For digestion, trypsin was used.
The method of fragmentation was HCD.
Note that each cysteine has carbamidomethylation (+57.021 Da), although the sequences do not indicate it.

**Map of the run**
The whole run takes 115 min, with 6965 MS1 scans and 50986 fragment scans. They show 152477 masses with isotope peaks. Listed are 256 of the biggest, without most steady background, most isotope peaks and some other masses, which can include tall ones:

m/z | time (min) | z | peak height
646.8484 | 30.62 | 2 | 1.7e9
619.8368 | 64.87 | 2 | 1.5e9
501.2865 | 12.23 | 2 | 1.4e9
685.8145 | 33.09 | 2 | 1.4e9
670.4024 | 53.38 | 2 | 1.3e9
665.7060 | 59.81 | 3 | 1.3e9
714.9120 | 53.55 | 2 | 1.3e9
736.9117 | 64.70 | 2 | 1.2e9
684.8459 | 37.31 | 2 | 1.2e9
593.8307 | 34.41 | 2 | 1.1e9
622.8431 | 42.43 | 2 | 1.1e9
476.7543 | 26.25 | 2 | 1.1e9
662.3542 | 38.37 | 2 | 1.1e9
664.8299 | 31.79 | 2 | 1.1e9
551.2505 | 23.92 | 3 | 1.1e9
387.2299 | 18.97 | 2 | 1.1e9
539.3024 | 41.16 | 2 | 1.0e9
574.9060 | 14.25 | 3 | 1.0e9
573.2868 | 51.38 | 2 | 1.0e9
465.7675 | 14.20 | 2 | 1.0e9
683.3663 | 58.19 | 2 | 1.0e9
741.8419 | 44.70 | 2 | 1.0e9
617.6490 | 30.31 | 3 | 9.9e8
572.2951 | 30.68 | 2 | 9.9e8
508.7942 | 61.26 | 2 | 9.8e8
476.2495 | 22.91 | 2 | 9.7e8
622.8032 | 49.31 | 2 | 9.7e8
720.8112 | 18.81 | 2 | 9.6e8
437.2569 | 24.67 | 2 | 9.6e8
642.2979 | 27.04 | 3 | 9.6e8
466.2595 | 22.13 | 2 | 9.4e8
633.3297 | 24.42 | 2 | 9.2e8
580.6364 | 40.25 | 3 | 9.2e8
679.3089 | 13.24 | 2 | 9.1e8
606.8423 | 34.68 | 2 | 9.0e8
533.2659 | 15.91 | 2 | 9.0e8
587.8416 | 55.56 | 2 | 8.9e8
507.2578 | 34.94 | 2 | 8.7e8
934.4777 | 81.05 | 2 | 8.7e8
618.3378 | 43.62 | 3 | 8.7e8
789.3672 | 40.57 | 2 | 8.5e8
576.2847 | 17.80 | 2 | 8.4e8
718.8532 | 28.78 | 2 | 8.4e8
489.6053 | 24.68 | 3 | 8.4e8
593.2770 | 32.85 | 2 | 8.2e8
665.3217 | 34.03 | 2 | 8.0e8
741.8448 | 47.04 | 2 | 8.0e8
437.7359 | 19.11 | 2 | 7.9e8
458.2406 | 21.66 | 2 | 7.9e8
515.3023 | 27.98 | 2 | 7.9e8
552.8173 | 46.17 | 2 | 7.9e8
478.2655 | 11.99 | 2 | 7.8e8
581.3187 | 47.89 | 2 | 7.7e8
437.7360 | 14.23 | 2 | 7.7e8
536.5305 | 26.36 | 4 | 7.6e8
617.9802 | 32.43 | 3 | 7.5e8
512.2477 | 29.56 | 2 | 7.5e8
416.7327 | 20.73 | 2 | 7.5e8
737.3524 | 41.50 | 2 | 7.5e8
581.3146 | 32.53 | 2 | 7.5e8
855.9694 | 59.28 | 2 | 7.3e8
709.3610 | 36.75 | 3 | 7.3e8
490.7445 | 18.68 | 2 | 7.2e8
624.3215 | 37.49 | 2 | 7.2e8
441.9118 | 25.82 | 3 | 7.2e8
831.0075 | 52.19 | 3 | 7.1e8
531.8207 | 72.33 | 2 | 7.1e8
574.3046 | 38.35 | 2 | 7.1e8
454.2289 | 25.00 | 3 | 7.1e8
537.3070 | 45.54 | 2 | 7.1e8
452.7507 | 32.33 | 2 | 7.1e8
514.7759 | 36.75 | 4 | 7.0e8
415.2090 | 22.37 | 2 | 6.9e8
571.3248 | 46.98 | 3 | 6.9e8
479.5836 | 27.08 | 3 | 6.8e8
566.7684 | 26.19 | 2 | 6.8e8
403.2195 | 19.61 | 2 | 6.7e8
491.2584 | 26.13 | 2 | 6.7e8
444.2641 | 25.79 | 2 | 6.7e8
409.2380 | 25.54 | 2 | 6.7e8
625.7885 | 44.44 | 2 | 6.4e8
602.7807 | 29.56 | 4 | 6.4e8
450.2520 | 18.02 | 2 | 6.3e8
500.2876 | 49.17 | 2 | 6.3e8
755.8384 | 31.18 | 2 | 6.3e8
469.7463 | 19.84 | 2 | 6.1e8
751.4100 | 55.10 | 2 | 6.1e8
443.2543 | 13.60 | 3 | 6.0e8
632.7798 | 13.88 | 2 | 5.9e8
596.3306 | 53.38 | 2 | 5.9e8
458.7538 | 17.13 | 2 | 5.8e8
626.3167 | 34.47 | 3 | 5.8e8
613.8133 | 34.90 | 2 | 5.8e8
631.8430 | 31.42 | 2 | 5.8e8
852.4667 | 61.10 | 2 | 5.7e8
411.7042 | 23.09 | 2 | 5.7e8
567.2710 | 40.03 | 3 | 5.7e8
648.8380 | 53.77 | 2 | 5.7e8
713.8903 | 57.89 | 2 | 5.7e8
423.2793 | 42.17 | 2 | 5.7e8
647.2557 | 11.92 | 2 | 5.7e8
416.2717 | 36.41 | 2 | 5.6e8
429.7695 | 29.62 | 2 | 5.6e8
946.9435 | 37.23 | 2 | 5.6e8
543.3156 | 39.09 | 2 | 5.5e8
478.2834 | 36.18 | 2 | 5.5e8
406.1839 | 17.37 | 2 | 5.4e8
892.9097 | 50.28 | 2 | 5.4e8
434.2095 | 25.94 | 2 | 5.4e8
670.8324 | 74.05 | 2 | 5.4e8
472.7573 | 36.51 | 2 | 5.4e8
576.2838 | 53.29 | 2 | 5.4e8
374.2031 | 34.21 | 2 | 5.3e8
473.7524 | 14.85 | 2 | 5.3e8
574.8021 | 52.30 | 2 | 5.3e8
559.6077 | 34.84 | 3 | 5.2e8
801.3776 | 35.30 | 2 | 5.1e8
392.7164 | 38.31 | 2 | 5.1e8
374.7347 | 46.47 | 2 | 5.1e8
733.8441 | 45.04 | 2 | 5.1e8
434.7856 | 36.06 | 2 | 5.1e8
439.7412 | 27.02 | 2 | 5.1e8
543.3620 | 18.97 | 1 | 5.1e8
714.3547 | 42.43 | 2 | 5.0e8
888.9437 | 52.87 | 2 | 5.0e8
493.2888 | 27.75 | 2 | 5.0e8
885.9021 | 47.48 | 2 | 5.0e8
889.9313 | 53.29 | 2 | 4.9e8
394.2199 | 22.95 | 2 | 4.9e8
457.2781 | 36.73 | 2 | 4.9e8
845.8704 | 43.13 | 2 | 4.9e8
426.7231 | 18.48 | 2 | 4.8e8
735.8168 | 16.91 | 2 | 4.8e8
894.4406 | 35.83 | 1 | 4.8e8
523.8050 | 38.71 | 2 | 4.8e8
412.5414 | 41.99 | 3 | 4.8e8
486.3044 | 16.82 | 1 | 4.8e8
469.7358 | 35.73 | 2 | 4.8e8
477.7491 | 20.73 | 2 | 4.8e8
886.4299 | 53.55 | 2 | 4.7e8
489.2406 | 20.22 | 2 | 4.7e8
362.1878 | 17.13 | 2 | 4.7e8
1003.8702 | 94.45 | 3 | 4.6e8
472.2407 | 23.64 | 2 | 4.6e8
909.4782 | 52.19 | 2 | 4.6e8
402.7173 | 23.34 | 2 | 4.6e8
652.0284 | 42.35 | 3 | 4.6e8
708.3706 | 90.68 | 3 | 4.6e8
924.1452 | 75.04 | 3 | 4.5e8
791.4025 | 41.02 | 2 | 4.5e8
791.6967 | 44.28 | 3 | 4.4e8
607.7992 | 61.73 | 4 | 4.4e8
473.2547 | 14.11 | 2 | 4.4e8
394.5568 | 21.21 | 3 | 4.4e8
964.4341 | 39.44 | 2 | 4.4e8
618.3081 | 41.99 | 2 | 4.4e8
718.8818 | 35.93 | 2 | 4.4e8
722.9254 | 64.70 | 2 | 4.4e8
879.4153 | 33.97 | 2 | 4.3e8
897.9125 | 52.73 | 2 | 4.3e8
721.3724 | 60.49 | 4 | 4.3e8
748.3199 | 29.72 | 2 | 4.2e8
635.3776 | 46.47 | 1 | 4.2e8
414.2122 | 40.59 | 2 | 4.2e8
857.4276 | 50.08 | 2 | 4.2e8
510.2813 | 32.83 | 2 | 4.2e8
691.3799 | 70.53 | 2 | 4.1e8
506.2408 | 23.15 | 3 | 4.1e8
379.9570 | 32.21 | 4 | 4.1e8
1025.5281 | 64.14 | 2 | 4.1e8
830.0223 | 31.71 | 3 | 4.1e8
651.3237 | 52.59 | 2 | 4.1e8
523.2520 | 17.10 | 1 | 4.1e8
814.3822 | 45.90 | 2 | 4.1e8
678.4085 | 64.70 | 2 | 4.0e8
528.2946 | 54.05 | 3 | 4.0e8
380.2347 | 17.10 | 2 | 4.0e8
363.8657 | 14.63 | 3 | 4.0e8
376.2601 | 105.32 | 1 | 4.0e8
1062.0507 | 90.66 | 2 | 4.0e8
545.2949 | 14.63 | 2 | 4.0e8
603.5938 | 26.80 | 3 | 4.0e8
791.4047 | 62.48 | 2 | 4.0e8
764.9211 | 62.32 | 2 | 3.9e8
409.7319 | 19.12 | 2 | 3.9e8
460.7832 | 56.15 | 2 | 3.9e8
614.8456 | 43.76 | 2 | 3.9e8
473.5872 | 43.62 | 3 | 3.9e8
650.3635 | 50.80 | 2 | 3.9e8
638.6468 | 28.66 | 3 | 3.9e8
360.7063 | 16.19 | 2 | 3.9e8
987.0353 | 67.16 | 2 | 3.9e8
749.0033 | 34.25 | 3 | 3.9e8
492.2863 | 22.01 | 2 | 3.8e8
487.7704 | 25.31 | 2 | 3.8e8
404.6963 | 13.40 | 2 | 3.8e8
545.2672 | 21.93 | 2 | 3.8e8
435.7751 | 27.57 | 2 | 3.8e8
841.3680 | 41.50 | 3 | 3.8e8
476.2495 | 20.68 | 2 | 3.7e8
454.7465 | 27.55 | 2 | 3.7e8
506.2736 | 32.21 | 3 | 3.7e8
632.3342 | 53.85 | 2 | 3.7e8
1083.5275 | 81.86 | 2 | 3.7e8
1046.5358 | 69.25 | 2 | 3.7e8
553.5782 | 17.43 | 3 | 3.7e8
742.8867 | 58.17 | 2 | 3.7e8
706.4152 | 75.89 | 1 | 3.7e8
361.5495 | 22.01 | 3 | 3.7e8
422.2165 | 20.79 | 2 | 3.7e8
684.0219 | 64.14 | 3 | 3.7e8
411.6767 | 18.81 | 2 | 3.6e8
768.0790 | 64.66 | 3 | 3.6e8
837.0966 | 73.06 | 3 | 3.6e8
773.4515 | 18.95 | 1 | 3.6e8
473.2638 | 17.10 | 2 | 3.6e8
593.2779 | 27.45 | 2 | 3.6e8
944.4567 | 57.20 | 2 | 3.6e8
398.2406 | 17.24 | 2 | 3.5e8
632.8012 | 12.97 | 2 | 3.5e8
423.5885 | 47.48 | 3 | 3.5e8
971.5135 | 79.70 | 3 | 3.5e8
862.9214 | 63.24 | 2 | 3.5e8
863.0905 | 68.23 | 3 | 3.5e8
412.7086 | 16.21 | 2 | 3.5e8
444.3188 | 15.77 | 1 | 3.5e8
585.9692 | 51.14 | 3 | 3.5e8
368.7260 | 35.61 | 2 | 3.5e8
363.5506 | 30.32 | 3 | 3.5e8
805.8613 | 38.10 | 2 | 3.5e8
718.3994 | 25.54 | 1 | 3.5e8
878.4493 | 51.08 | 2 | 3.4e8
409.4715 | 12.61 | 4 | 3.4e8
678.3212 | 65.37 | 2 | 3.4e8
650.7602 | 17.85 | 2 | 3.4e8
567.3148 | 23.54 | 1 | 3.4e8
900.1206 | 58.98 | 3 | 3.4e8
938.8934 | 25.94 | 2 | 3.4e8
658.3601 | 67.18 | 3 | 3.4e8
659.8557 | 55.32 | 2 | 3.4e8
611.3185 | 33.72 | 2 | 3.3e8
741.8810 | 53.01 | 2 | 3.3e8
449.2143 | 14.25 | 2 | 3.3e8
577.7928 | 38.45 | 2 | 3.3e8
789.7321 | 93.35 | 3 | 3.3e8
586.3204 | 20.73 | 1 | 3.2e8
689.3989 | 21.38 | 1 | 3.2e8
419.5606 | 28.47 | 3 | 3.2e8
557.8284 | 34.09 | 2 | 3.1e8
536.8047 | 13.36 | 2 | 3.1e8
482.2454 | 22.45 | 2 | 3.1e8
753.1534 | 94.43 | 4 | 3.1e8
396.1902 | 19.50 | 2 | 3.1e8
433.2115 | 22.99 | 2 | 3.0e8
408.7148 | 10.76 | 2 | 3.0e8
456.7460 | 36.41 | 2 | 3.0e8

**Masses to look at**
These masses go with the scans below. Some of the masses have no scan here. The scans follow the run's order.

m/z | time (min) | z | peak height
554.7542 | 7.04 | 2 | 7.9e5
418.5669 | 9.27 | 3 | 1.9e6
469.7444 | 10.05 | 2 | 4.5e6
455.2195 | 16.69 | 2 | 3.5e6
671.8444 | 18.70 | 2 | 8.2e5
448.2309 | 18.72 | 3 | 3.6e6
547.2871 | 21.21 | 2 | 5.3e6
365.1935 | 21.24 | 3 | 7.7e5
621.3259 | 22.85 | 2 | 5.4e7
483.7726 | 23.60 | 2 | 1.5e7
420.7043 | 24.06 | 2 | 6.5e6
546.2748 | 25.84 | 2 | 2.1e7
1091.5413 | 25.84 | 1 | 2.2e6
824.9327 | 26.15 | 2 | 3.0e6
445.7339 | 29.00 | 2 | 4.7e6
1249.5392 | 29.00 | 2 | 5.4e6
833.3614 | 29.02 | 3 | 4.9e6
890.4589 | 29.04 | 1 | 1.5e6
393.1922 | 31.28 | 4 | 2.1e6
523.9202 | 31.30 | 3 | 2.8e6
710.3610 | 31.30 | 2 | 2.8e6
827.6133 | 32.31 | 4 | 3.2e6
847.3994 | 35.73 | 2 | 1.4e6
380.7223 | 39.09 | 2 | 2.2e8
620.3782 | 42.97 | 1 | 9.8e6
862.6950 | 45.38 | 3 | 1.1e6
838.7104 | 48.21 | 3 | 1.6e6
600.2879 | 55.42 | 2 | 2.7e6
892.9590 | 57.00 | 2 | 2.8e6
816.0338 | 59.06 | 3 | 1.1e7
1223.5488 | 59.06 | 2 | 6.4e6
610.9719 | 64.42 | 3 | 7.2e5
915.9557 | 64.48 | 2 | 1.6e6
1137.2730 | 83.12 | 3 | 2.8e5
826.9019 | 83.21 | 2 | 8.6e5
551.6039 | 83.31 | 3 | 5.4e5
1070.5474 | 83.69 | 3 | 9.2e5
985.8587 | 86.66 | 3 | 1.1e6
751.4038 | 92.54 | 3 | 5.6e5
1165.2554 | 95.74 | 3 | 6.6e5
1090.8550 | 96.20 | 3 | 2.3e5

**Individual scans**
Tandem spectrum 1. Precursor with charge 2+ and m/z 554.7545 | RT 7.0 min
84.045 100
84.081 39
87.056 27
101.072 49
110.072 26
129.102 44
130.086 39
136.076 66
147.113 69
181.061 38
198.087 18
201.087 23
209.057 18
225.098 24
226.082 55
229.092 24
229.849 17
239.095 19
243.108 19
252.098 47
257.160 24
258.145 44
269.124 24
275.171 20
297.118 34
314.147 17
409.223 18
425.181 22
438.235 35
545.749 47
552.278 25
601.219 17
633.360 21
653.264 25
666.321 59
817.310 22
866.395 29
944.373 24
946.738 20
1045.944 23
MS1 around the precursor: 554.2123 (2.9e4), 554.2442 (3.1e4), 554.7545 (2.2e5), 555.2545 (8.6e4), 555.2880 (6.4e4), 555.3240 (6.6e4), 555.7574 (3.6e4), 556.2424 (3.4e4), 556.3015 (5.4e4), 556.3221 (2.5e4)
Best hit: QNAENNYQK
Estimated confidence: 99%
Lower-ranked matches: n/a
Peak labels: 147.113: y1, 275.171: y2, 438.235: y3, 552.278: y4, 666.321: y5, 866.395: y7, 243.108: b2, 314.147: b3, 129.102: y1-18, 130.086: y1-17, 257.160: y2-18, 258.145: y2-17, 225.098: b2-18, 226.082: b2-17, 297.118: b3-17, 425.181: b4-18, 653.264: b6-18, 817.310: b7-17, 101.072: a1, 545.749: p-18(2+), 201.087: int(AE), 229.092: int(NN), 84.045: imm. E-18, 84.081: imm. K-17, 87.056: imm. N, 136.076: imm. Y

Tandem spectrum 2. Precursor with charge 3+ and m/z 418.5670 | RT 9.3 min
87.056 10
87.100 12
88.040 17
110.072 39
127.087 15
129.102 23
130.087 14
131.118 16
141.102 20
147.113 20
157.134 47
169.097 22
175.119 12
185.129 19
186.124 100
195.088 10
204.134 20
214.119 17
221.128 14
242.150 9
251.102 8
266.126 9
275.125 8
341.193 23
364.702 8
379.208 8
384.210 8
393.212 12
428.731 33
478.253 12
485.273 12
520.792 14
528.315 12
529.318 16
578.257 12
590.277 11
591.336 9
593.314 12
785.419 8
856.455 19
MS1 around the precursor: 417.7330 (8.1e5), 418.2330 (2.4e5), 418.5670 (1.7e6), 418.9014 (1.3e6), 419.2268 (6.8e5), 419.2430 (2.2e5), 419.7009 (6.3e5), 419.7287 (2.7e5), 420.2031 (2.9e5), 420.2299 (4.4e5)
Best hit: NVAIAGHLHHGK
Estimated confidence: 99%
Lower-ranked matches: n/a
Peak labels: 147.113: y1, 204.134: y2, 341.193: y3, 478.253: y4, 591.336: y5, 364.702: y6(2+), 785.419: y7, 393.212: y7(2+), 856.455: y8, 428.731: y8(2+), 485.273: y9(2+), 520.792: y10(2+), 214.119: b2, 129.102: y1-18, 130.087: y1-17, 87.056: a1, 186.124: a2, 157.134: int(AI-28), 185.129: int(AI), 195.088: int(GH), 242.150: int(IAG), 266.126: int(AGH), 275.125: int(HH), 379.208: int(IAGH), 110.072: imm. H

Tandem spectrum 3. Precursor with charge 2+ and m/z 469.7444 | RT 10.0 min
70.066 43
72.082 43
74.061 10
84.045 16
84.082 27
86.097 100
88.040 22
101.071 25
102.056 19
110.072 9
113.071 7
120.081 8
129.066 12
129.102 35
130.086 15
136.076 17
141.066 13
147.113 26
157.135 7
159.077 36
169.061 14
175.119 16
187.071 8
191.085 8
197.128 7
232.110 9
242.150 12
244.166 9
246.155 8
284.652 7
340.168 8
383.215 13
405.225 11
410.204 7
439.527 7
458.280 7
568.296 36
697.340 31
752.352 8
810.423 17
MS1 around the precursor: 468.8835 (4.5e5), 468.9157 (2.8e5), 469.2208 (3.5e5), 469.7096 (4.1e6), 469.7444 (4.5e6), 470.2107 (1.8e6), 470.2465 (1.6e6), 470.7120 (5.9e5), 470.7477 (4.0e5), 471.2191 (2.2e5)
Best hit: GALEGQHAR
Estimated confidence: 99%
Lower-ranked matches: n/a
Peak labels: 175.119: y1, 246.155: y2, 383.215: y3, 568.296: y5, 284.652: y5(2+), 697.340: y6, 810.423: y7, 129.066: b2, 242.150: b3, 340.168: y6-18(2+), 410.204: b5-18, 101.071: a2, 159.077: int(EG-28), 169.061: int(EG-18), 187.071: int(EG), 84.045: imm. E-18, 86.097: imm. L/I, 102.056: imm. E, 110.072: imm. H

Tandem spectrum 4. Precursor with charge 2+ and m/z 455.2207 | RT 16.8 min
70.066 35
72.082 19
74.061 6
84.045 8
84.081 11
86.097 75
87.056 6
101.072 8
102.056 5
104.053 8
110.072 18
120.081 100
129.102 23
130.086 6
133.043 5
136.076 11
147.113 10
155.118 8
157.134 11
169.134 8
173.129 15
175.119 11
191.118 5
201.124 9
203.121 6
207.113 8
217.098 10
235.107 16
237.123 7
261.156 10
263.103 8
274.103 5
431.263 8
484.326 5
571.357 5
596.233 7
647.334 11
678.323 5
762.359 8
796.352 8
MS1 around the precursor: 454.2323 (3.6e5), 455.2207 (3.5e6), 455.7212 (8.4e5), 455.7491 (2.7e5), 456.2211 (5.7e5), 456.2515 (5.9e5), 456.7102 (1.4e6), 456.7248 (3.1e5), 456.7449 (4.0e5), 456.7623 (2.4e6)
Best hit: FDSEGLNK
Estimated confidence: 99%
Lower-ranked matches: n/a
Peak labels: 147.113: y1, 261.156: y2, 431.263: y4, 647.334: y6, 762.359: y7, 263.103: b2, 129.102: y1-18, 130.086: y1-17, 235.107: a2, 274.103: int(SEG), 84.045: imm. E-18, 84.081: imm. K-17, 86.097: imm. L/I, 87.056: imm. N, 102.056: imm. E, 120.081: imm. F

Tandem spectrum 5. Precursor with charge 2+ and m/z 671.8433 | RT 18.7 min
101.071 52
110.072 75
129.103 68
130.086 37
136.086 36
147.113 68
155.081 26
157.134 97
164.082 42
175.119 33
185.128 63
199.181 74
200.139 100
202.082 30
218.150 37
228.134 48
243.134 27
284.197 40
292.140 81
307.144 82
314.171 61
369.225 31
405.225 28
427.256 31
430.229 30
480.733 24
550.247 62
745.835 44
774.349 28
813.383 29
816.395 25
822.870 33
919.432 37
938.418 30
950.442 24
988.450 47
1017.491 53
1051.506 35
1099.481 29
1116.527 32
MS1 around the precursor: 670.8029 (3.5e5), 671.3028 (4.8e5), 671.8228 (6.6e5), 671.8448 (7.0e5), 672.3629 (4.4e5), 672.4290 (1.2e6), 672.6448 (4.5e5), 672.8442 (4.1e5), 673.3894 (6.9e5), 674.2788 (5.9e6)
Best hit: ILQGDGQHFEAK
Estimated confidence: 90%
Lower-ranked matches: n/a
Peak labels: 147.113: y1, 218.150: y2, 816.395: y7, 988.450: y9, 129.103: y1-18, 130.086: y1-17, 200.139: y2-18, 1099.481: y10-17, 550.247: y10-17(2+), 199.181: a2, 101.071: imm. Q, 110.072: imm. H
Likely interfering peptide: ALEGPGPGEDAAHSENNPPR, 3+, precursor 672.31. Ions: 175.119: y1, 185.128: b2, 314.171: b3, 369.225: y3, 813.383: y7, 950.442: y8

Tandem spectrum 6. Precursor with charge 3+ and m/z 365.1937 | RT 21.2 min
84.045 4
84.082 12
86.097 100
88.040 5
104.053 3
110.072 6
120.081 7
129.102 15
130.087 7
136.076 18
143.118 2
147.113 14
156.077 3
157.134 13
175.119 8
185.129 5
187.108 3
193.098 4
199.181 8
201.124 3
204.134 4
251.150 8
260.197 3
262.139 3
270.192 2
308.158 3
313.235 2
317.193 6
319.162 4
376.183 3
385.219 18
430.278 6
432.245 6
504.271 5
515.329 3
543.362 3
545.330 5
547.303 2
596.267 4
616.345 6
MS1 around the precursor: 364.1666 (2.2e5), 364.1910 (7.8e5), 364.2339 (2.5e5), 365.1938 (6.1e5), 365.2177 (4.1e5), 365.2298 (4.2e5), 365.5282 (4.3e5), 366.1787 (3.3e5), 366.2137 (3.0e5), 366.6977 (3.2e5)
Best hit: RLDIGYNDK
Estimated confidence: 99%
Lower-ranked matches: n/a
Peak labels: 147.113: y1, 262.139: y2, 376.183: y3, 596.267: y5, 270.192: b2, 385.219: b3, 129.102: y1-18, 130.087: y1-17, 84.082: imm. K-17, 86.097: imm. L/I, 88.040: imm. D, 136.076: imm. Y

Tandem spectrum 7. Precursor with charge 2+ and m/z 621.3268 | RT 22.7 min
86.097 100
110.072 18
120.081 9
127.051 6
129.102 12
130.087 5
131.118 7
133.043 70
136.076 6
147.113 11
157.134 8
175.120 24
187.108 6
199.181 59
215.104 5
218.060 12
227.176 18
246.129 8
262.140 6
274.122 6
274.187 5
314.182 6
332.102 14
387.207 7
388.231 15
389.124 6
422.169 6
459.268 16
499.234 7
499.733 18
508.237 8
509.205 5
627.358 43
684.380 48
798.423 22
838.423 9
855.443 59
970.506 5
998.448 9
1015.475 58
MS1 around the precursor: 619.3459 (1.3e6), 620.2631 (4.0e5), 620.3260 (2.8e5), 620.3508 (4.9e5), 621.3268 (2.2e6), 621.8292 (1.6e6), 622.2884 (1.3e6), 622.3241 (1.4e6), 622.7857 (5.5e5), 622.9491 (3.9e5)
Best hit: LLCGNGPAANVR
Estimated confidence: 99%
Lower-ranked matches: n/a
Peak labels: 175.120: y1, 274.187: y2, 388.231: y3, 459.268: y4, 627.358: y6, 314.182: y6(2+), 684.380: y7, 798.423: y8, 855.443: y9, 1015.475: y10, 508.237: y10(2+), 227.176: b2, 387.207: b3, 838.423: y9-17, 998.448: y10-17, 499.733: y10-17(2+), 199.181: a2, 218.060: int(CG), 246.129: int(LC-28), 274.122: int(LC), 332.102: int(CGN), 389.124: int(CGNG), 86.097: imm. L/I, 133.043: imm. C(cam)

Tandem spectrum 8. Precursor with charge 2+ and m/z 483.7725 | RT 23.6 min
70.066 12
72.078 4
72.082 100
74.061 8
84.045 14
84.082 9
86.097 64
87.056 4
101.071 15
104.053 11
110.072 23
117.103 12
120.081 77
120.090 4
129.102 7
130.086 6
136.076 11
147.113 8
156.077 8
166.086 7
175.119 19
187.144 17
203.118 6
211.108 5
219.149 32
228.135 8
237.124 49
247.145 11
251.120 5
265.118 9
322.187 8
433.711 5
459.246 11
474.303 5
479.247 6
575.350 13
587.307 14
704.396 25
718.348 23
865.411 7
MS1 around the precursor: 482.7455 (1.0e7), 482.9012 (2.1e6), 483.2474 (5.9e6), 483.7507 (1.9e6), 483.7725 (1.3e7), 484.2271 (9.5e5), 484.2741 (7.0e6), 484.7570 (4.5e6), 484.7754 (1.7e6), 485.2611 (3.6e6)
Best hit: not identified

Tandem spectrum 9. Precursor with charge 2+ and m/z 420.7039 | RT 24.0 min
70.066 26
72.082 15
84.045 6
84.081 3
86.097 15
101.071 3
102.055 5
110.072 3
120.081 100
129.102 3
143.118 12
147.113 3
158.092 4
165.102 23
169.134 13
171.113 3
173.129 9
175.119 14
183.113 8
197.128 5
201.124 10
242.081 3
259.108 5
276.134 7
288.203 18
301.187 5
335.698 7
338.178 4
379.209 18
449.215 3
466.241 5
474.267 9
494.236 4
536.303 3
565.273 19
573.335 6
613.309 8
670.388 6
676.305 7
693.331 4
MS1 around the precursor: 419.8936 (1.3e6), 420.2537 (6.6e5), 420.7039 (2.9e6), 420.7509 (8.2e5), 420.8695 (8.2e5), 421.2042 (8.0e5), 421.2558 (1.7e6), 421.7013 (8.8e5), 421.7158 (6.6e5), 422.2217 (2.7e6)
Best hit: FQADGFR
Estimated confidence: 99%
Lower-ranked matches: n/a
Peak labels: 175.119: y1, 379.209: y3, 494.236: y4, 565.273: y5, 693.331: y6, 276.134: b2, 158.092: y1-17, 676.305: y6-17, 259.108: b2-17, 84.045: imm. Q-17, 101.071: imm. Q, 120.081: imm. F

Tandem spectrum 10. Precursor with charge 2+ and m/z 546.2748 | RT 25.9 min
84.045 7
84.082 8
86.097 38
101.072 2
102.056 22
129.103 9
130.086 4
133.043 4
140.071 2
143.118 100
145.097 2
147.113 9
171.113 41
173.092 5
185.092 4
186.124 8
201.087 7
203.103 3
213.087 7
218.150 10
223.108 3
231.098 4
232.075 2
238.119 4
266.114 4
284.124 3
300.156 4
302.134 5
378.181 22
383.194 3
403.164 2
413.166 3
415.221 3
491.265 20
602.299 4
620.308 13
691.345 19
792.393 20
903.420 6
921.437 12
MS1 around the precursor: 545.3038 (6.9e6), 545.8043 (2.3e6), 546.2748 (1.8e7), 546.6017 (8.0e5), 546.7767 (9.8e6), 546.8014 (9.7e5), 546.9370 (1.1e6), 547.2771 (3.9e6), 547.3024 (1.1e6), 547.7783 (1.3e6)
Best hit: GLETAELCAK
Estimated confidence: 99%
Lower-ranked matches: n/a
Peak labels: 147.113: y1, 218.150: y2, 378.181: y3, 491.265: y4, 620.308: y5, 691.345: y6, 792.393: y7, 921.437: y8, 171.113: b2, 300.156: b3, 129.103: y1-18, 130.086: y1-17, 602.299: y5-18, 903.420: y8-18, 383.194: b4-18, 143.118: a2, 145.097: int(TA-28), 173.092: int(TA), 201.087: int(AE), 203.103: int(ET-28), 213.087: int(ET-18), 231.098: int(ET), 232.075: int(CA), 284.124: int(ETA-18), 302.134: int(ETA), 403.164: int(ELC), 415.221: int(LETA), 84.045: imm. E-18, 84.082: imm. K-17, 86.097: imm. L/I, 102.056: imm. E, 133.043: imm. C(cam)

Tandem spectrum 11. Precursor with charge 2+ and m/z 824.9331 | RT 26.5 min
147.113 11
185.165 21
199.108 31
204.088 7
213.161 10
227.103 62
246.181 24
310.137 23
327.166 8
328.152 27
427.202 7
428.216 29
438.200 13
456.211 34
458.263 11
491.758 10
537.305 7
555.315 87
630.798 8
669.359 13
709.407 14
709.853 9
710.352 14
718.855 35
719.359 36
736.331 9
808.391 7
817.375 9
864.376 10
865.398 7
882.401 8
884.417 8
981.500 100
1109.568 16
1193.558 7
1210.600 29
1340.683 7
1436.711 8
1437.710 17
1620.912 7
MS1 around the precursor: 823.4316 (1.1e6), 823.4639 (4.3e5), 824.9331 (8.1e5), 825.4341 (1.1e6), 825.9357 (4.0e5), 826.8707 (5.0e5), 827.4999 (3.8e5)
Best hit: VIPETGAPSQNPPDVK
Estimated confidence: 99%
Lower-ranked matches: n/a
Peak labels: 147.113: y1, 246.181: y2, 458.263: y4, 555.315: y5, 669.359: y6, 981.500: y9, 1109.568: y11, 1210.600: y12, 1436.711: y14, 718.855: y14(2+), 213.161: b2, 537.305: y5-18, 709.853: y14-18(2+), 710.352: y14-17(2+), 185.165: a2, 199.108: int(PE-28), 227.103: int(PE), 327.166: int(TGAP), 328.152: int(PET), 456.211: int(PETGA), 719.359: y14(2+) isotope

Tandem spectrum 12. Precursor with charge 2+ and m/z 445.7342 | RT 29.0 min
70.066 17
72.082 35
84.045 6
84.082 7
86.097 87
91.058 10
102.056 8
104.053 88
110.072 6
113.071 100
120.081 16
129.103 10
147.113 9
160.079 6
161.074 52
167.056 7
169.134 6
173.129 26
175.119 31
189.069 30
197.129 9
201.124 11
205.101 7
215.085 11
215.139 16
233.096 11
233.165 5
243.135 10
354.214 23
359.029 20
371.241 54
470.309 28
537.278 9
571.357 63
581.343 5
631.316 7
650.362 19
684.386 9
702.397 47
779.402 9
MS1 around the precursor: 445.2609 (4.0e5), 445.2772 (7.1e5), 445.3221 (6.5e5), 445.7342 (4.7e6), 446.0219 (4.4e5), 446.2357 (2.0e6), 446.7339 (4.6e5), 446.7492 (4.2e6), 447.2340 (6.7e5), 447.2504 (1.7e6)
Best hit: GMMTVPVR
Estimated confidence: 99%
Lower-ranked matches: n/a
Peak labels: 175.119: y1, 371.241: y3, 470.309: y4, 571.357: y5, 702.397: y6, 189.069: b2, 354.214: y3-17, 684.386: y6-18, 161.074: a2, 169.134: int(VP-28), 173.129: int(TV-28), 197.129: int(VP), 201.124: int(TV), 205.101: int(MT-28), 215.085: int(MT-18), 233.096: int(MT), 70.066: imm. P, 72.082: imm. V, 104.053: imm. M

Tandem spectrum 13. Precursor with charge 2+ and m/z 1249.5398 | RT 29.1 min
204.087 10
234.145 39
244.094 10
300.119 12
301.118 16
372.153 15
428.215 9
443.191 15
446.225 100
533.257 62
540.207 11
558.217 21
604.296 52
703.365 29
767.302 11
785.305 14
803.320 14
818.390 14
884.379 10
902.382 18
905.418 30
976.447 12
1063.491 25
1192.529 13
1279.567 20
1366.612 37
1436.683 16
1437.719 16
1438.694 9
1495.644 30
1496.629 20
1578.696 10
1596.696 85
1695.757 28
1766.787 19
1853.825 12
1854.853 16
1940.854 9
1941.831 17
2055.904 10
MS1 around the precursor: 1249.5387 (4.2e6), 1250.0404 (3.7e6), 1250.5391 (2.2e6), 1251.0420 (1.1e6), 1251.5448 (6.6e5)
Best hit: GAGDAADSSAVTESSESASDVASPDSK
Estimated confidence: 99%
Lower-ranked matches: n/a
Peak labels: 234.145: y2, 446.225: y4, 533.257: y5, 604.296: y6, 703.365: y7, 818.390: y8, 905.418: y9, 976.447: y10, 1063.491: y11, 1192.529: y12, 1279.567: y13, 1366.612: y14, 1495.644: y15, 1596.696: y16, 1695.757: y17, 1766.787: y18, 1853.825: y19, 1940.854: y20, 2055.904: y21, 301.118: b4, 372.153: b5, 443.191: b6, 558.217: b7, 803.320: b10, 902.382: b11, 428.215: y4-18, 1578.696: y16-18, 540.207: b7-18, 785.305: b10-18, 884.379: b11-18, 244.094: int(AGD), 300.119: int(SPD)

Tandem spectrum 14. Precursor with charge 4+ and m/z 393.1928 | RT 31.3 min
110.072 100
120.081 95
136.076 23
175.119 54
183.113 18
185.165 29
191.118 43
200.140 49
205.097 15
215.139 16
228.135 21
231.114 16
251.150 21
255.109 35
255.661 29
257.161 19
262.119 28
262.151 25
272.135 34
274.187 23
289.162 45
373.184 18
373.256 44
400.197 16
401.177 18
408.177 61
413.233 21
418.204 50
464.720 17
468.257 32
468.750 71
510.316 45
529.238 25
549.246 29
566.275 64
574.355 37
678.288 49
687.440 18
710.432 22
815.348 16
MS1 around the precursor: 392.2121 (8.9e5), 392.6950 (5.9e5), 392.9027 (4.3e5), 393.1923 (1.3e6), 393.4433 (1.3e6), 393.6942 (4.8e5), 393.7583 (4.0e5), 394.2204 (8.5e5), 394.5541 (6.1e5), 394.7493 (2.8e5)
Best hit: DREQLIHEMENR
Estimated confidence: 99%
Lower-ranked matches: n/a
Peak labels: 175.119: y1, 289.162: y2, 418.204: y3, 549.246: y4, 678.288: y5, 815.348: y6, 408.177: y6(2+), 464.720: y7(2+), 272.135: b2, 401.177: b3, 529.238: b4, 400.197: y3-18, 255.109: b2-17, 373.184: a3, 251.150: int(IH), 110.072: imm. H

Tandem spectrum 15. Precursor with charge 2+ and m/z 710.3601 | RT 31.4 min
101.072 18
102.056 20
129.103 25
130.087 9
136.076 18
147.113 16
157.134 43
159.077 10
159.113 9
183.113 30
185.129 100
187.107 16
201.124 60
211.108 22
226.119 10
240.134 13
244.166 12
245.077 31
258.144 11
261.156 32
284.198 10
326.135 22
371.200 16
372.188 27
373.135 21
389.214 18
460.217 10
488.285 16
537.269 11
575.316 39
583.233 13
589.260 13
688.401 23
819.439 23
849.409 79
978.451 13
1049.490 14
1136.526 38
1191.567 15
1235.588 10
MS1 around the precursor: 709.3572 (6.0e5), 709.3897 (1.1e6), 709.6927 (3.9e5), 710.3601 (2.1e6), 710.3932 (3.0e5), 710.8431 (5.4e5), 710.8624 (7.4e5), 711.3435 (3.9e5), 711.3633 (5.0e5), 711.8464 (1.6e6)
Best hit: IAVSAEPTNFENK
Estimated confidence: 99%
Lower-ranked matches: n/a
Peak labels: 147.113: y1, 261.156: y2, 537.269: y4, 849.409: y7, 978.451: y8, 1049.490: y9, 1136.526: y10, 1235.588: y11, 185.129: b2, 284.198: b3, 129.103: y1-18, 130.087: y1-17, 372.188: y3-18, 157.134: a2, 159.077: int(SA), 159.113: int(VS-28), 187.107: int(VS), 240.134: int(AVS-18), 258.144: int(AVS), 460.217: int(PTNF), 589.260: int(PTNFE), 102.056: imm. E

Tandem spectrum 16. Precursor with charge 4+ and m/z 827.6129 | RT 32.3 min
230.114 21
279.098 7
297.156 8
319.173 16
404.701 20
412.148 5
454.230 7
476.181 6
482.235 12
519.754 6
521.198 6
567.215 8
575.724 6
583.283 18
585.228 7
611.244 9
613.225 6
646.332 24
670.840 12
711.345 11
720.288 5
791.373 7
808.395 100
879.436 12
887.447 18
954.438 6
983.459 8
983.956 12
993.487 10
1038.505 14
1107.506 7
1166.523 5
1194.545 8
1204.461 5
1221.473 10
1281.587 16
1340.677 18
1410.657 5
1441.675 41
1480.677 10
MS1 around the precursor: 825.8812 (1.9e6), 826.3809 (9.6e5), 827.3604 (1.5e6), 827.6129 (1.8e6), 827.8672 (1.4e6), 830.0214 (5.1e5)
Best hit: unknown

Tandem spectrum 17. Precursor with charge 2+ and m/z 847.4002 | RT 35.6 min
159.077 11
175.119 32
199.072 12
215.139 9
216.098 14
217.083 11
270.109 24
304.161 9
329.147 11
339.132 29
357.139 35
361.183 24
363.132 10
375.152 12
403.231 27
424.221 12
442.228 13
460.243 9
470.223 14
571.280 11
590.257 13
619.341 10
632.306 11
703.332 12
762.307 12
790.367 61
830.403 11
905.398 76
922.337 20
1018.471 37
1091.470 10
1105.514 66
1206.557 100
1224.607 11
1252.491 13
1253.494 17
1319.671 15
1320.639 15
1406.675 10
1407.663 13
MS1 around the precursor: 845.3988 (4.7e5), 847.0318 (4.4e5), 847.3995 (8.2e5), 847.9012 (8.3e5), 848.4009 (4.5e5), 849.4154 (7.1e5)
Best hit: ESASLTSLDSANDVER
Estimated confidence: 99%
Lower-ranked matches: n/a
Peak labels: 175.119: y1, 304.161: y2, 403.231: y3, 632.306: y5, 703.332: y6, 790.367: y7, 905.398: y8, 1018.471: y9, 1105.514: y10, 1206.557: y11, 1406.675: y13, 217.083: b2, 375.152: b4, 199.072: b2-18, 270.109: b3-18, 357.139: b4-18, 470.223: b5-18, 571.280: b6-18, 159.077: int(SA), 215.139: int(LT), 329.147: int(NDV)

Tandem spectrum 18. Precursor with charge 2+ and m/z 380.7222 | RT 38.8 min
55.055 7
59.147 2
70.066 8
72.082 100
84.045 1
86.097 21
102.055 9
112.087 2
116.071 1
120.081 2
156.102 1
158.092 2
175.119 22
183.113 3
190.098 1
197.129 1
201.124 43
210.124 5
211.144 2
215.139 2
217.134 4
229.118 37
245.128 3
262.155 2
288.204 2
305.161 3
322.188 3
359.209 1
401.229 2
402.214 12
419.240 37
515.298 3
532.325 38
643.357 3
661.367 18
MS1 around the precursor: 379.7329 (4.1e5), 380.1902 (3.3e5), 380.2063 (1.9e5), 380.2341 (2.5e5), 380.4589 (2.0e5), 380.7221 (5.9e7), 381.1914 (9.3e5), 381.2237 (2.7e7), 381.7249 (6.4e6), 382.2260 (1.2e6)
Best hit: no peptide assigned

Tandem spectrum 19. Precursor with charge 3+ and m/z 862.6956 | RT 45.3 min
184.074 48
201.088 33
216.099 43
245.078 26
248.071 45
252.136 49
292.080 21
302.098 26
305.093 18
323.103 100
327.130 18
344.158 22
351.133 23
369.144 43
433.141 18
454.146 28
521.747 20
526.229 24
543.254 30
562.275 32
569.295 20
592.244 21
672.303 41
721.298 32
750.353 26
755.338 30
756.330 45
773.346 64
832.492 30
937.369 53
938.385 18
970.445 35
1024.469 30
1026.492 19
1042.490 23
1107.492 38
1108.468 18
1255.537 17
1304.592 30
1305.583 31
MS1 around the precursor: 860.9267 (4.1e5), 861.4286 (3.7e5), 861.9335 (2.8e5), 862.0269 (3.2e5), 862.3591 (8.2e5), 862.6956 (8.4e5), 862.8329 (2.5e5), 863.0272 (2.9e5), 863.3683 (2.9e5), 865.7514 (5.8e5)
Best hit: TNQQAETPATVAESQDEGCLMCSG selected as M+2
Estimated confidence: 90%
Lower-ranked matches: n/a
Peak labels: 323.103: y3, 454.146: y4, 216.099: b2, 344.158: b3, 543.254: b5, 672.303: b6, 773.346: b7, 1042.490: b10, 305.093: y3-18, 327.130: b3-17, 526.229: b5-17, 755.338: b7-18, 1024.469: b10-18, 201.088: int(AE), 245.078: int(DE), 248.071: int(CS), 292.080: int(MC), 302.098: int(DEG), 569.295: int(PATVAE)

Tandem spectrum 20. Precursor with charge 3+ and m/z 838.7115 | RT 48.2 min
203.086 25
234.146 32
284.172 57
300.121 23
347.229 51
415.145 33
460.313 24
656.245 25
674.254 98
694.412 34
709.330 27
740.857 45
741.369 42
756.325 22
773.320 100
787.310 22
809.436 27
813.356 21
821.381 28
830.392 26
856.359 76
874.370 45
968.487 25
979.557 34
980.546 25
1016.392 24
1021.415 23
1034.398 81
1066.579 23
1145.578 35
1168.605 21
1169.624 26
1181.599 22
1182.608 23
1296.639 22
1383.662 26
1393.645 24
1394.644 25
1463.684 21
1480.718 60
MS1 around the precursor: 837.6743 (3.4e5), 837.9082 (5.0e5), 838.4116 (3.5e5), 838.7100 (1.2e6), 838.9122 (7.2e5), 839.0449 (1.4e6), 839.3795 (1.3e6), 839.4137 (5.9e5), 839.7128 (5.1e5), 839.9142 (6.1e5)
Best hit: HGYNSDVTCPSDDSGLDYAILSK
Estimated confidence: 99%
Lower-ranked matches: n/a
Peak labels: 234.146: y2, 347.229: y3, 460.313: y4, 694.412: y6, 809.436: y7, 979.557: y9, 1066.579: y10, 1181.599: y11, 1296.639: y12, 1383.662: y13, 1480.718: y14, 740.857: y14(2+), 674.254: b6, 773.320: b7, 874.370: b8, 1034.398: b9, 1463.684: y14-17, 656.245: b6-18, 856.359: b8-18, 1016.392: b9-18, 300.121: int(PSD), 415.145: int(PSDD), 1182.608: y11 isotope

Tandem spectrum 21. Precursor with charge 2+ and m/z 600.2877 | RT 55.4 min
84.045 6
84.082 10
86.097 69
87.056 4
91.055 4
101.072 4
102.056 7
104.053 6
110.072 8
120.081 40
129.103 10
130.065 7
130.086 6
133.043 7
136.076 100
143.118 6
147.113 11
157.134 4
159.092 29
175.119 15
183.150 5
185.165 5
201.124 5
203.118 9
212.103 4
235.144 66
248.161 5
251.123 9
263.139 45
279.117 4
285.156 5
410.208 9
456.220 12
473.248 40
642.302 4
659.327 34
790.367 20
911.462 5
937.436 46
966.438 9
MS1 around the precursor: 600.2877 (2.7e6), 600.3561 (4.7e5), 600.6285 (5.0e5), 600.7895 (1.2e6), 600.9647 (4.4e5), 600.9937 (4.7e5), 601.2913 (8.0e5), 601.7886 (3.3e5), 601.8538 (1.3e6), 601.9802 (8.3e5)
Best hit: YVFMWPNSR
Estimated confidence: 99%
Lower-ranked matches: n/a
Peak labels: 175.119: y1, 473.248: y4, 659.327: y5, 790.367: y6, 937.436: y7, 263.139: b2, 410.208: b3, 456.220: y4-17, 642.302: y5-17, 235.144: a2, 212.103: int(PN), 251.123: int(FM-28), 279.117: int(FM), 87.056: imm. N, 104.053: imm. M, 120.081: imm. F, 136.076: imm. Y, 159.092: imm. W

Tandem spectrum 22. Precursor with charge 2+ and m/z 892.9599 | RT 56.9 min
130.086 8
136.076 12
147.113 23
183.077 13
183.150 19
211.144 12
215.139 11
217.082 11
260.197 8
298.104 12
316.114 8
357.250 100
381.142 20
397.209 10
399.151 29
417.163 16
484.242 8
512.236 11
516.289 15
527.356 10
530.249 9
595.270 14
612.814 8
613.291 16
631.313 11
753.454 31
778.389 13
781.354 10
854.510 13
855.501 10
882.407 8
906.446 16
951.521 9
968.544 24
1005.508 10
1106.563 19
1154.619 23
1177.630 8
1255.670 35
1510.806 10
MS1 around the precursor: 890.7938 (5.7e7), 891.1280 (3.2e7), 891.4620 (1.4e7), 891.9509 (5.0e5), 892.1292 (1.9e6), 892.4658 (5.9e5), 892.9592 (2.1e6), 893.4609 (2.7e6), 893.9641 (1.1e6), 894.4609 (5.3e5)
Best hit: EADTLTWNTPEGIPIK
Estimated confidence: 99%
Lower-ranked matches: n/a
Peak labels: 147.113: y1, 260.197: y2, 357.250: y3, 527.356: y5, 753.454: y7, 968.544: y9, 1154.619: y10, 1255.670: y11, 316.114: b3, 417.163: b4, 530.249: b5, 130.086: y1-17, 951.521: y9-17, 183.077: b2-18, 298.104: b3-18, 399.151: b4-18, 512.236: b5-18, 183.150: int(IP-28), 211.144: int(IP), 215.139: int(TL), 217.082: int(DT), 397.209: int(PEGI)

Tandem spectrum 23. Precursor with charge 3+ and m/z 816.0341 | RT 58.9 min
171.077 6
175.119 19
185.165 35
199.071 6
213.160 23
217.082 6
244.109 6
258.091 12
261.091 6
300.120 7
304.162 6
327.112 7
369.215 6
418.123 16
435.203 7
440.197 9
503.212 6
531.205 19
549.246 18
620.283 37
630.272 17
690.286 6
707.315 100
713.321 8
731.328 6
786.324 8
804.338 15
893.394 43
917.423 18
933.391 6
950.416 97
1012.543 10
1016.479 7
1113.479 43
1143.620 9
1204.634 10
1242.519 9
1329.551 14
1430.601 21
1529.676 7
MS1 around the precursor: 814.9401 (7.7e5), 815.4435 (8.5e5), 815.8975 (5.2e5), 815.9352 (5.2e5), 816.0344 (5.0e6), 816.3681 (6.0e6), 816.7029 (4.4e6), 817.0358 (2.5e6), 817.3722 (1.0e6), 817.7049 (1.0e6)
Best hit: LVSSPCCIVTSEYGWSANMER
Estimated confidence: 99%
Lower-ranked matches: n/a
Peak labels: 175.119: y1, 304.162: y2, 435.203: y3, 549.246: y4, 620.283: y5, 707.315: y6, 893.394: y7, 950.416: y8, 1113.479: y9, 1242.519: y10, 1329.551: y11, 1430.601: y12, 1529.676: y13, 213.160: b2, 804.338: b7, 917.423: b8, 690.286: y6-17, 933.391: y8-17, 369.215: b4-18, 786.324: b7-18, 185.165: a2, 199.071: int(SE-18), 217.082: int(SE), 244.109: int(GW), 258.091: int(PC), 261.091: int(ME), 418.123: int(PCC), 531.205: int(PCCI), 630.272: int(PCCIV)

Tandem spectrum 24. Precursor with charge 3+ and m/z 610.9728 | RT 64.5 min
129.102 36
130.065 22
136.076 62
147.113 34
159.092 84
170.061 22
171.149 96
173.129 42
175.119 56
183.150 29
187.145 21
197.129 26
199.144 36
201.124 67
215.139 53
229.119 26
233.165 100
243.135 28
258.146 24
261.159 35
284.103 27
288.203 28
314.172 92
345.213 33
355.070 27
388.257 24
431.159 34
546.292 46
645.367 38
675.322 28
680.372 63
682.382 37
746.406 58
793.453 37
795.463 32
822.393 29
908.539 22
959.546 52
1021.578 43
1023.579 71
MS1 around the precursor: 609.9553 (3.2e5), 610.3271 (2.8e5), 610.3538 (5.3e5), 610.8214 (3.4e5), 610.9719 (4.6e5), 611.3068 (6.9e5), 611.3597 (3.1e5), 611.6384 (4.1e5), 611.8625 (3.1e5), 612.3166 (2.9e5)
Best hit: ELAPLPMSDMTVEELR
Estimated confidence: 90%
Lower-ranked matches: n/a
Peak labels: 175.119: y1, 288.203: y2, 546.292: y4, 746.406: y6, 243.135: b2, 314.172: b3, 215.139: a2, 431.159: int(PMSD)

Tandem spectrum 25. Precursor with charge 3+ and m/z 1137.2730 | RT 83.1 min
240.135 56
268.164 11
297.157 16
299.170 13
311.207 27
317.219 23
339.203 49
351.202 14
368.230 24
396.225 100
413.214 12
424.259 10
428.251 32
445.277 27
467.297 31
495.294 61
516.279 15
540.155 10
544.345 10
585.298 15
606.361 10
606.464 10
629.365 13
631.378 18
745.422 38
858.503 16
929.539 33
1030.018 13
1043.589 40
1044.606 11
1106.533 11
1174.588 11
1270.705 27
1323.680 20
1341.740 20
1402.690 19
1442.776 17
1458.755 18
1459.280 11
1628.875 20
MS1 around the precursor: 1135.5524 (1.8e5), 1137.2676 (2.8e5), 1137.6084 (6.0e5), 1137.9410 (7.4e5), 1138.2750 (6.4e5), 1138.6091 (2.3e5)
Best hit: GVPAAVPGITFLSGGQSELDATANLNAINSVQLGK
Estimated confidence: 90%
Lower-ranked matches: n/a
Peak labels: 317.219: y3, 445.277: y4, 544.345: y5, 631.378: y6, 745.422: y7, 858.503: y8, 929.539: y9, 1043.589: y10, 1270.705: y12, 1341.740: y13, 1442.776: y14, 1628.875: y16, 396.225: b5, 495.294: b6, 428.251: y4-17, 368.230: a5, 467.297: a6, 240.135: int(PAA), 268.164: int(VPA), 299.170: int(ANL), 339.203: int(VPAA), 413.214: int(ANLN), 516.279: int(PGITF), 629.365: int(PGITFL)

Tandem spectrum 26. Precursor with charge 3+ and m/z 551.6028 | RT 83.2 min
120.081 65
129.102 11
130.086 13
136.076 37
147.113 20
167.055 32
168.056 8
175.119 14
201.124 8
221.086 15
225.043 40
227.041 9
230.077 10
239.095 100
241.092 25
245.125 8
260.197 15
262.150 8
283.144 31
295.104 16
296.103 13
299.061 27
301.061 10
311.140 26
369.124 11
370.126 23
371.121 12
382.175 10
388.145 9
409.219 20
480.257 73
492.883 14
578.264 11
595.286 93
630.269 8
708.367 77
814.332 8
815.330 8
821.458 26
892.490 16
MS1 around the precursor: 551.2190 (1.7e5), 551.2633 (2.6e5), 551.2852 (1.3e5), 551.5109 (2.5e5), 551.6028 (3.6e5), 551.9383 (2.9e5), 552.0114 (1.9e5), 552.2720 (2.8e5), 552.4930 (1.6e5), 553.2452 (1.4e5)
Best hit: NDGTIEMALLDAFSR
Estimated confidence: 99%
Lower-ranked matches: n/a
Peak labels: 175.119: y1, 262.150: y2, 409.219: y3, 480.257: y4, 595.286: y5, 708.367: y6, 821.458: y7, 892.490: y8, 230.077: b2, 388.145: b4, 630.269: b6, 245.125: y2-17, 371.121: b4-17, 814.332: b8-18, 815.330: b8-17, 120.081: imm. F

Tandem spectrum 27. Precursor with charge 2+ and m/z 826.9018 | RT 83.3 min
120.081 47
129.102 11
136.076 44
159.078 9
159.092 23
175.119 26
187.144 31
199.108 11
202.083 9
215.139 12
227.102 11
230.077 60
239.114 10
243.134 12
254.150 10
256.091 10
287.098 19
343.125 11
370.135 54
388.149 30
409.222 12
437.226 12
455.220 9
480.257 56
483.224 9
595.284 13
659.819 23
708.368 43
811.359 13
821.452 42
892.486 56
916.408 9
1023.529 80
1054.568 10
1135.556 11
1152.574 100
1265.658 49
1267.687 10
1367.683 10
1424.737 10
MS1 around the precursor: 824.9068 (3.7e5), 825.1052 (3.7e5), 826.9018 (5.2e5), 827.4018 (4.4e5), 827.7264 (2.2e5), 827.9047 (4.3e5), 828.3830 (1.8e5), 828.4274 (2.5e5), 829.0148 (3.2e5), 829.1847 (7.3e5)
Same neutral mass as scan 26, in a different charge state and at about the same time. Recurring here: that scan's b4, y1, y3, y4, y5, y6, y7 and y8.
Best hit: NDGTIEMALLDAFSR
Estimated confidence: 99%
Lower-ranked matches: n/a
Peak labels: 175.119: y1, 409.222: y3, 480.257: y4, 595.284: y5, 708.368: y6, 821.452: y7, 892.486: y8, 1023.529: y9, 1152.574: y10, 1265.658: y11, 230.077: b2, 287.098: b3, 388.149: b4, 1135.556: y10-17, 370.135: b4-18, 483.224: b5-18, 202.083: a2, 159.078: int(GT), 187.144: int(TI-28), 215.139: int(TI), 243.134: int(IE), 120.081: imm. F

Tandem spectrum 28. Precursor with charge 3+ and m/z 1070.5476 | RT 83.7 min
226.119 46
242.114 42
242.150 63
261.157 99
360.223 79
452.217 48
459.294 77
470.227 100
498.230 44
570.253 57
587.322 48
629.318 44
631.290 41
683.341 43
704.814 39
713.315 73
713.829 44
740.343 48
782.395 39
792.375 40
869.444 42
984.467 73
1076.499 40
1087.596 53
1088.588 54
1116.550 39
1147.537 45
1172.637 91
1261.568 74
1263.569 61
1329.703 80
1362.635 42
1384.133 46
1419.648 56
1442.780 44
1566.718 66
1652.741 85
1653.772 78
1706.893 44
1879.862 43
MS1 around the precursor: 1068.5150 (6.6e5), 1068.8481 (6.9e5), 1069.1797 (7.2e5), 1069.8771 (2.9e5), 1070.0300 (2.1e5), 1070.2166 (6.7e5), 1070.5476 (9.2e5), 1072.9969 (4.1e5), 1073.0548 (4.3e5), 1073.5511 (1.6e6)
Best hit: LPANATDVSDYNYLDILNQGSIEEIVVNK selected as M+2
Estimated confidence: 85%
Lower-ranked matches: PLANATDVSDYNYLDILNQGSIEEIVVNK selected as M+2 (prob. 5%)
Peak labels for the first candidate: 261.157: y2, 360.223: y3, 459.294: y4, 1087.596: y10, 1329.703: y12, 1442.780: y13, 683.341: b7, 782.395: b8, 869.444: b9, 984.467: b10, 1147.537: b11, 1261.568: b12, 1652.741: b15, 570.253: int(PANATD)

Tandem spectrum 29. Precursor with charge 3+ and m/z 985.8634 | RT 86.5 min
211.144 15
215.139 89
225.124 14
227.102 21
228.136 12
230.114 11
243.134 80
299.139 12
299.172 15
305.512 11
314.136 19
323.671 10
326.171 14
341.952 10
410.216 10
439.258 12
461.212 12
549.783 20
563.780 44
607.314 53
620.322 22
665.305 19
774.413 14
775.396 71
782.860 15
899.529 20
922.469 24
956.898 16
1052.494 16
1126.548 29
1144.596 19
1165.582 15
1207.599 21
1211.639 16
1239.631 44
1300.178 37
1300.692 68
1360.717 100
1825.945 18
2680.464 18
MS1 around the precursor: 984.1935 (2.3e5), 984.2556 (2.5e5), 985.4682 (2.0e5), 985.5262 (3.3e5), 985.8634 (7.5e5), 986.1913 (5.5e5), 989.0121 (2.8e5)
Best hit: EILPESSFLLTNHIPVLEFPAPTFDK selected as M+1
Estimated confidence: 90%
Lower-ranked matches: n/a
Peak labels: 607.314: y5, 775.396: y7, 922.469: y8, 1360.717: y12, 1825.945: y16, 1300.178: y23(2+), 243.134: b2, 225.124: b2-18, 215.139: a2, 211.144: int(LP), 227.102: int(PE), 314.136: int(PES), 439.258: int(PVLE)

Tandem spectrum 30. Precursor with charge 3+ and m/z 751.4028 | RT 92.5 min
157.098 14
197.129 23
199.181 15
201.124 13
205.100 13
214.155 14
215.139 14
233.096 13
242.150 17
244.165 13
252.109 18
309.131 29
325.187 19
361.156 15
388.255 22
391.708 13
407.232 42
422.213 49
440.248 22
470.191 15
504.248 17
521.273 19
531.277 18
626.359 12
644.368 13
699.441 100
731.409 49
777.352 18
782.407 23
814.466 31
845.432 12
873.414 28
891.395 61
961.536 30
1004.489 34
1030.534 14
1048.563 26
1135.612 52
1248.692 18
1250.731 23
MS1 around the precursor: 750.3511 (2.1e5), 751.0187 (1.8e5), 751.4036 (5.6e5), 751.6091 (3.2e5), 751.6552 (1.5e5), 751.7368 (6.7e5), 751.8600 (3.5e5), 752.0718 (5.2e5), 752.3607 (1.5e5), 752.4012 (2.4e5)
Best hit: QISTTISCILSSFDPTLQLK
Estimated confidence: 99%
Lower-ranked matches: n/a
Peak labels: 388.255: y3, 699.441: y6, 814.466: y7, 961.536: y8, 1048.563: y9, 1248.692: y11, 242.150: b2, 531.277: b5, 644.368: b6, 873.414: b8-18, 214.155: a2, 197.129: int(TI-18), 201.124: int(IS), 215.139: int(TI), 361.156: int(ISC), 440.248: int(PTLQ)
Likely interfering peptide: NHGIPEENIITMMYDDVANNPLNPYK, 4+, precursor 751.36. Ions: 252.109: b2, 309.131: b3, 407.232: y3, 422.213: b4, 521.273: y4, 731.409: y6, 777.352: b7, 891.395: b8, 1030.534: y9

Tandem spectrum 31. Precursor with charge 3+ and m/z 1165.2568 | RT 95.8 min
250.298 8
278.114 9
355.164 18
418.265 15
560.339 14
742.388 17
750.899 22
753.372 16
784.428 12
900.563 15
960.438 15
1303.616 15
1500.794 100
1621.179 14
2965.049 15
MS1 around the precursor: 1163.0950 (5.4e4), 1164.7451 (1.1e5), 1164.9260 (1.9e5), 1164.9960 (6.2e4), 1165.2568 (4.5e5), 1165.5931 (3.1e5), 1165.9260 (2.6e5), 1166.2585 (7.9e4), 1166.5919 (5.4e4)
Best hit: STPEQGFNVTLEYNLADLPADTTDLVQAASALK selected as M+1
Estimated confidence: 60%
Lower-ranked matches: n/a
Peak labels: 418.265: y4, 560.339: y6, 1500.794: y15, 750.899: y15(2+), 960.438: b9, 1303.616: b12, 742.388: y15-17(2+), 278.114: int(YN), 355.164: int(PEQ)

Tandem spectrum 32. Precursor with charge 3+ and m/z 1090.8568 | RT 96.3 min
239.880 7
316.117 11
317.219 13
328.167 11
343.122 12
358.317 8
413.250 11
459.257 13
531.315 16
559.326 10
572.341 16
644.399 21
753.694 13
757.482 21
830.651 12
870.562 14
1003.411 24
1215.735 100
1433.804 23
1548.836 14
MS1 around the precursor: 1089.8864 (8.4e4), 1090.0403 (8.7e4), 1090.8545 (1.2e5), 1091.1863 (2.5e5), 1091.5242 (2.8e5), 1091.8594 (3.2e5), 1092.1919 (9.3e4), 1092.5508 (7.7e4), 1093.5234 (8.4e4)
Best hit: IDVDECDGVGEEYEINSMPTFLLIVDGIK
Estimated confidence: 90%
Lower-ranked matches: n/a
Peak labels: 317.219: y3, 531.315: y5, 644.399: y6, 757.482: y7, 870.562: y8, 1215.735: y11, 1433.804: y13, 1003.411: b9, 572.341: int(PTFLL)

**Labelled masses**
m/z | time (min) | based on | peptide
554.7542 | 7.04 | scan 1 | QNAENNYQK
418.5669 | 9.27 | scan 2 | NVAIAGHLHHGK
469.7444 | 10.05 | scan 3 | GALEGQHAR
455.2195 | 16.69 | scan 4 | FDSEGLNK
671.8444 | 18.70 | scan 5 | ILQGDGQHFEAK
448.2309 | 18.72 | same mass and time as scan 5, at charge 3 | ILQGDGQHFEAK
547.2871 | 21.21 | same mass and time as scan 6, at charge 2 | RLDIGYNDK
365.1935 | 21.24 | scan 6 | RLDIGYNDK
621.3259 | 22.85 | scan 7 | LLCGNGPAANVR
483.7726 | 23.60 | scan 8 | not assigned
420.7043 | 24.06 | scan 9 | FQADGFR
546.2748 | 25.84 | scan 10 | GLETAELCAK
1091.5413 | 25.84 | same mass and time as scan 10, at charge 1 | GLETAELCAK
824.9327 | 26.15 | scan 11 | VIPETGAPSQNPPDVK
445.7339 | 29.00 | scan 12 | GMMTVPVR
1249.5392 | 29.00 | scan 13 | GAGDAADSSAVTESSESASDVASPDSK
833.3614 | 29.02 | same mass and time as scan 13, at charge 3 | GAGDAADSSAVTESSESASDVASPDSK
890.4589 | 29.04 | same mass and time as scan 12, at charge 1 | GMMTVPVR
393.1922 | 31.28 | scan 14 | DREQLIHEMENR
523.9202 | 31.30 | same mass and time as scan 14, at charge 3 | DREQLIHEMENR
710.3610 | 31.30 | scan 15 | IAVSAEPTNFENK
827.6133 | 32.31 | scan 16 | not assigned
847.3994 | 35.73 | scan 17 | ESASLTSLDSANDVER
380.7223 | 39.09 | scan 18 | not assigned
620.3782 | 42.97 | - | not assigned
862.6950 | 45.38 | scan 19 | TNQQAETPATVAESQDEGCLMCSG selected as M+2
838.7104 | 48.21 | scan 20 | HGYNSDVTCPSDDSGLDYAILSK
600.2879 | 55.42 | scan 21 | YVFMWPNSR
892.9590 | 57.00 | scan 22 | EADTLTWNTPEGIPIK
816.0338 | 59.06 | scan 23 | LVSSPCCIVTSEYGWSANMER
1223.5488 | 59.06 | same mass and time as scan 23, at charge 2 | LVSSPCCIVTSEYGWSANMER
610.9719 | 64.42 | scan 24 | ELAPLPMSDMTVEELR
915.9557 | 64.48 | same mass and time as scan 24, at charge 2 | ELAPLPMSDMTVEELR
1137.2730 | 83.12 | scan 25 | GVPAAVPGITFLSGGQSELDATANLNAINSVQLGK
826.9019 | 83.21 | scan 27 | NDGTIEMALLDAFSR
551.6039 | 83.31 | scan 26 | NDGTIEMALLDAFSR
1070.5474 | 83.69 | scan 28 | LPANATDVSDYNYLDILNQGSIEEIVVNK selected as M+2
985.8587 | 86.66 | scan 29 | EILPESSFLLTNHIPVLEFPAPTFDK selected as M+1
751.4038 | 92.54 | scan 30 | QISTTISCILSSFDPTLQLK
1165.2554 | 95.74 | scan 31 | STPEQGFNVTLEYNLADLPADTTDLVQAASALK selected as M+1 (uncertain)
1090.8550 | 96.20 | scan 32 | IDVDECDGVGEEYEINSMPTFLLIVDGIK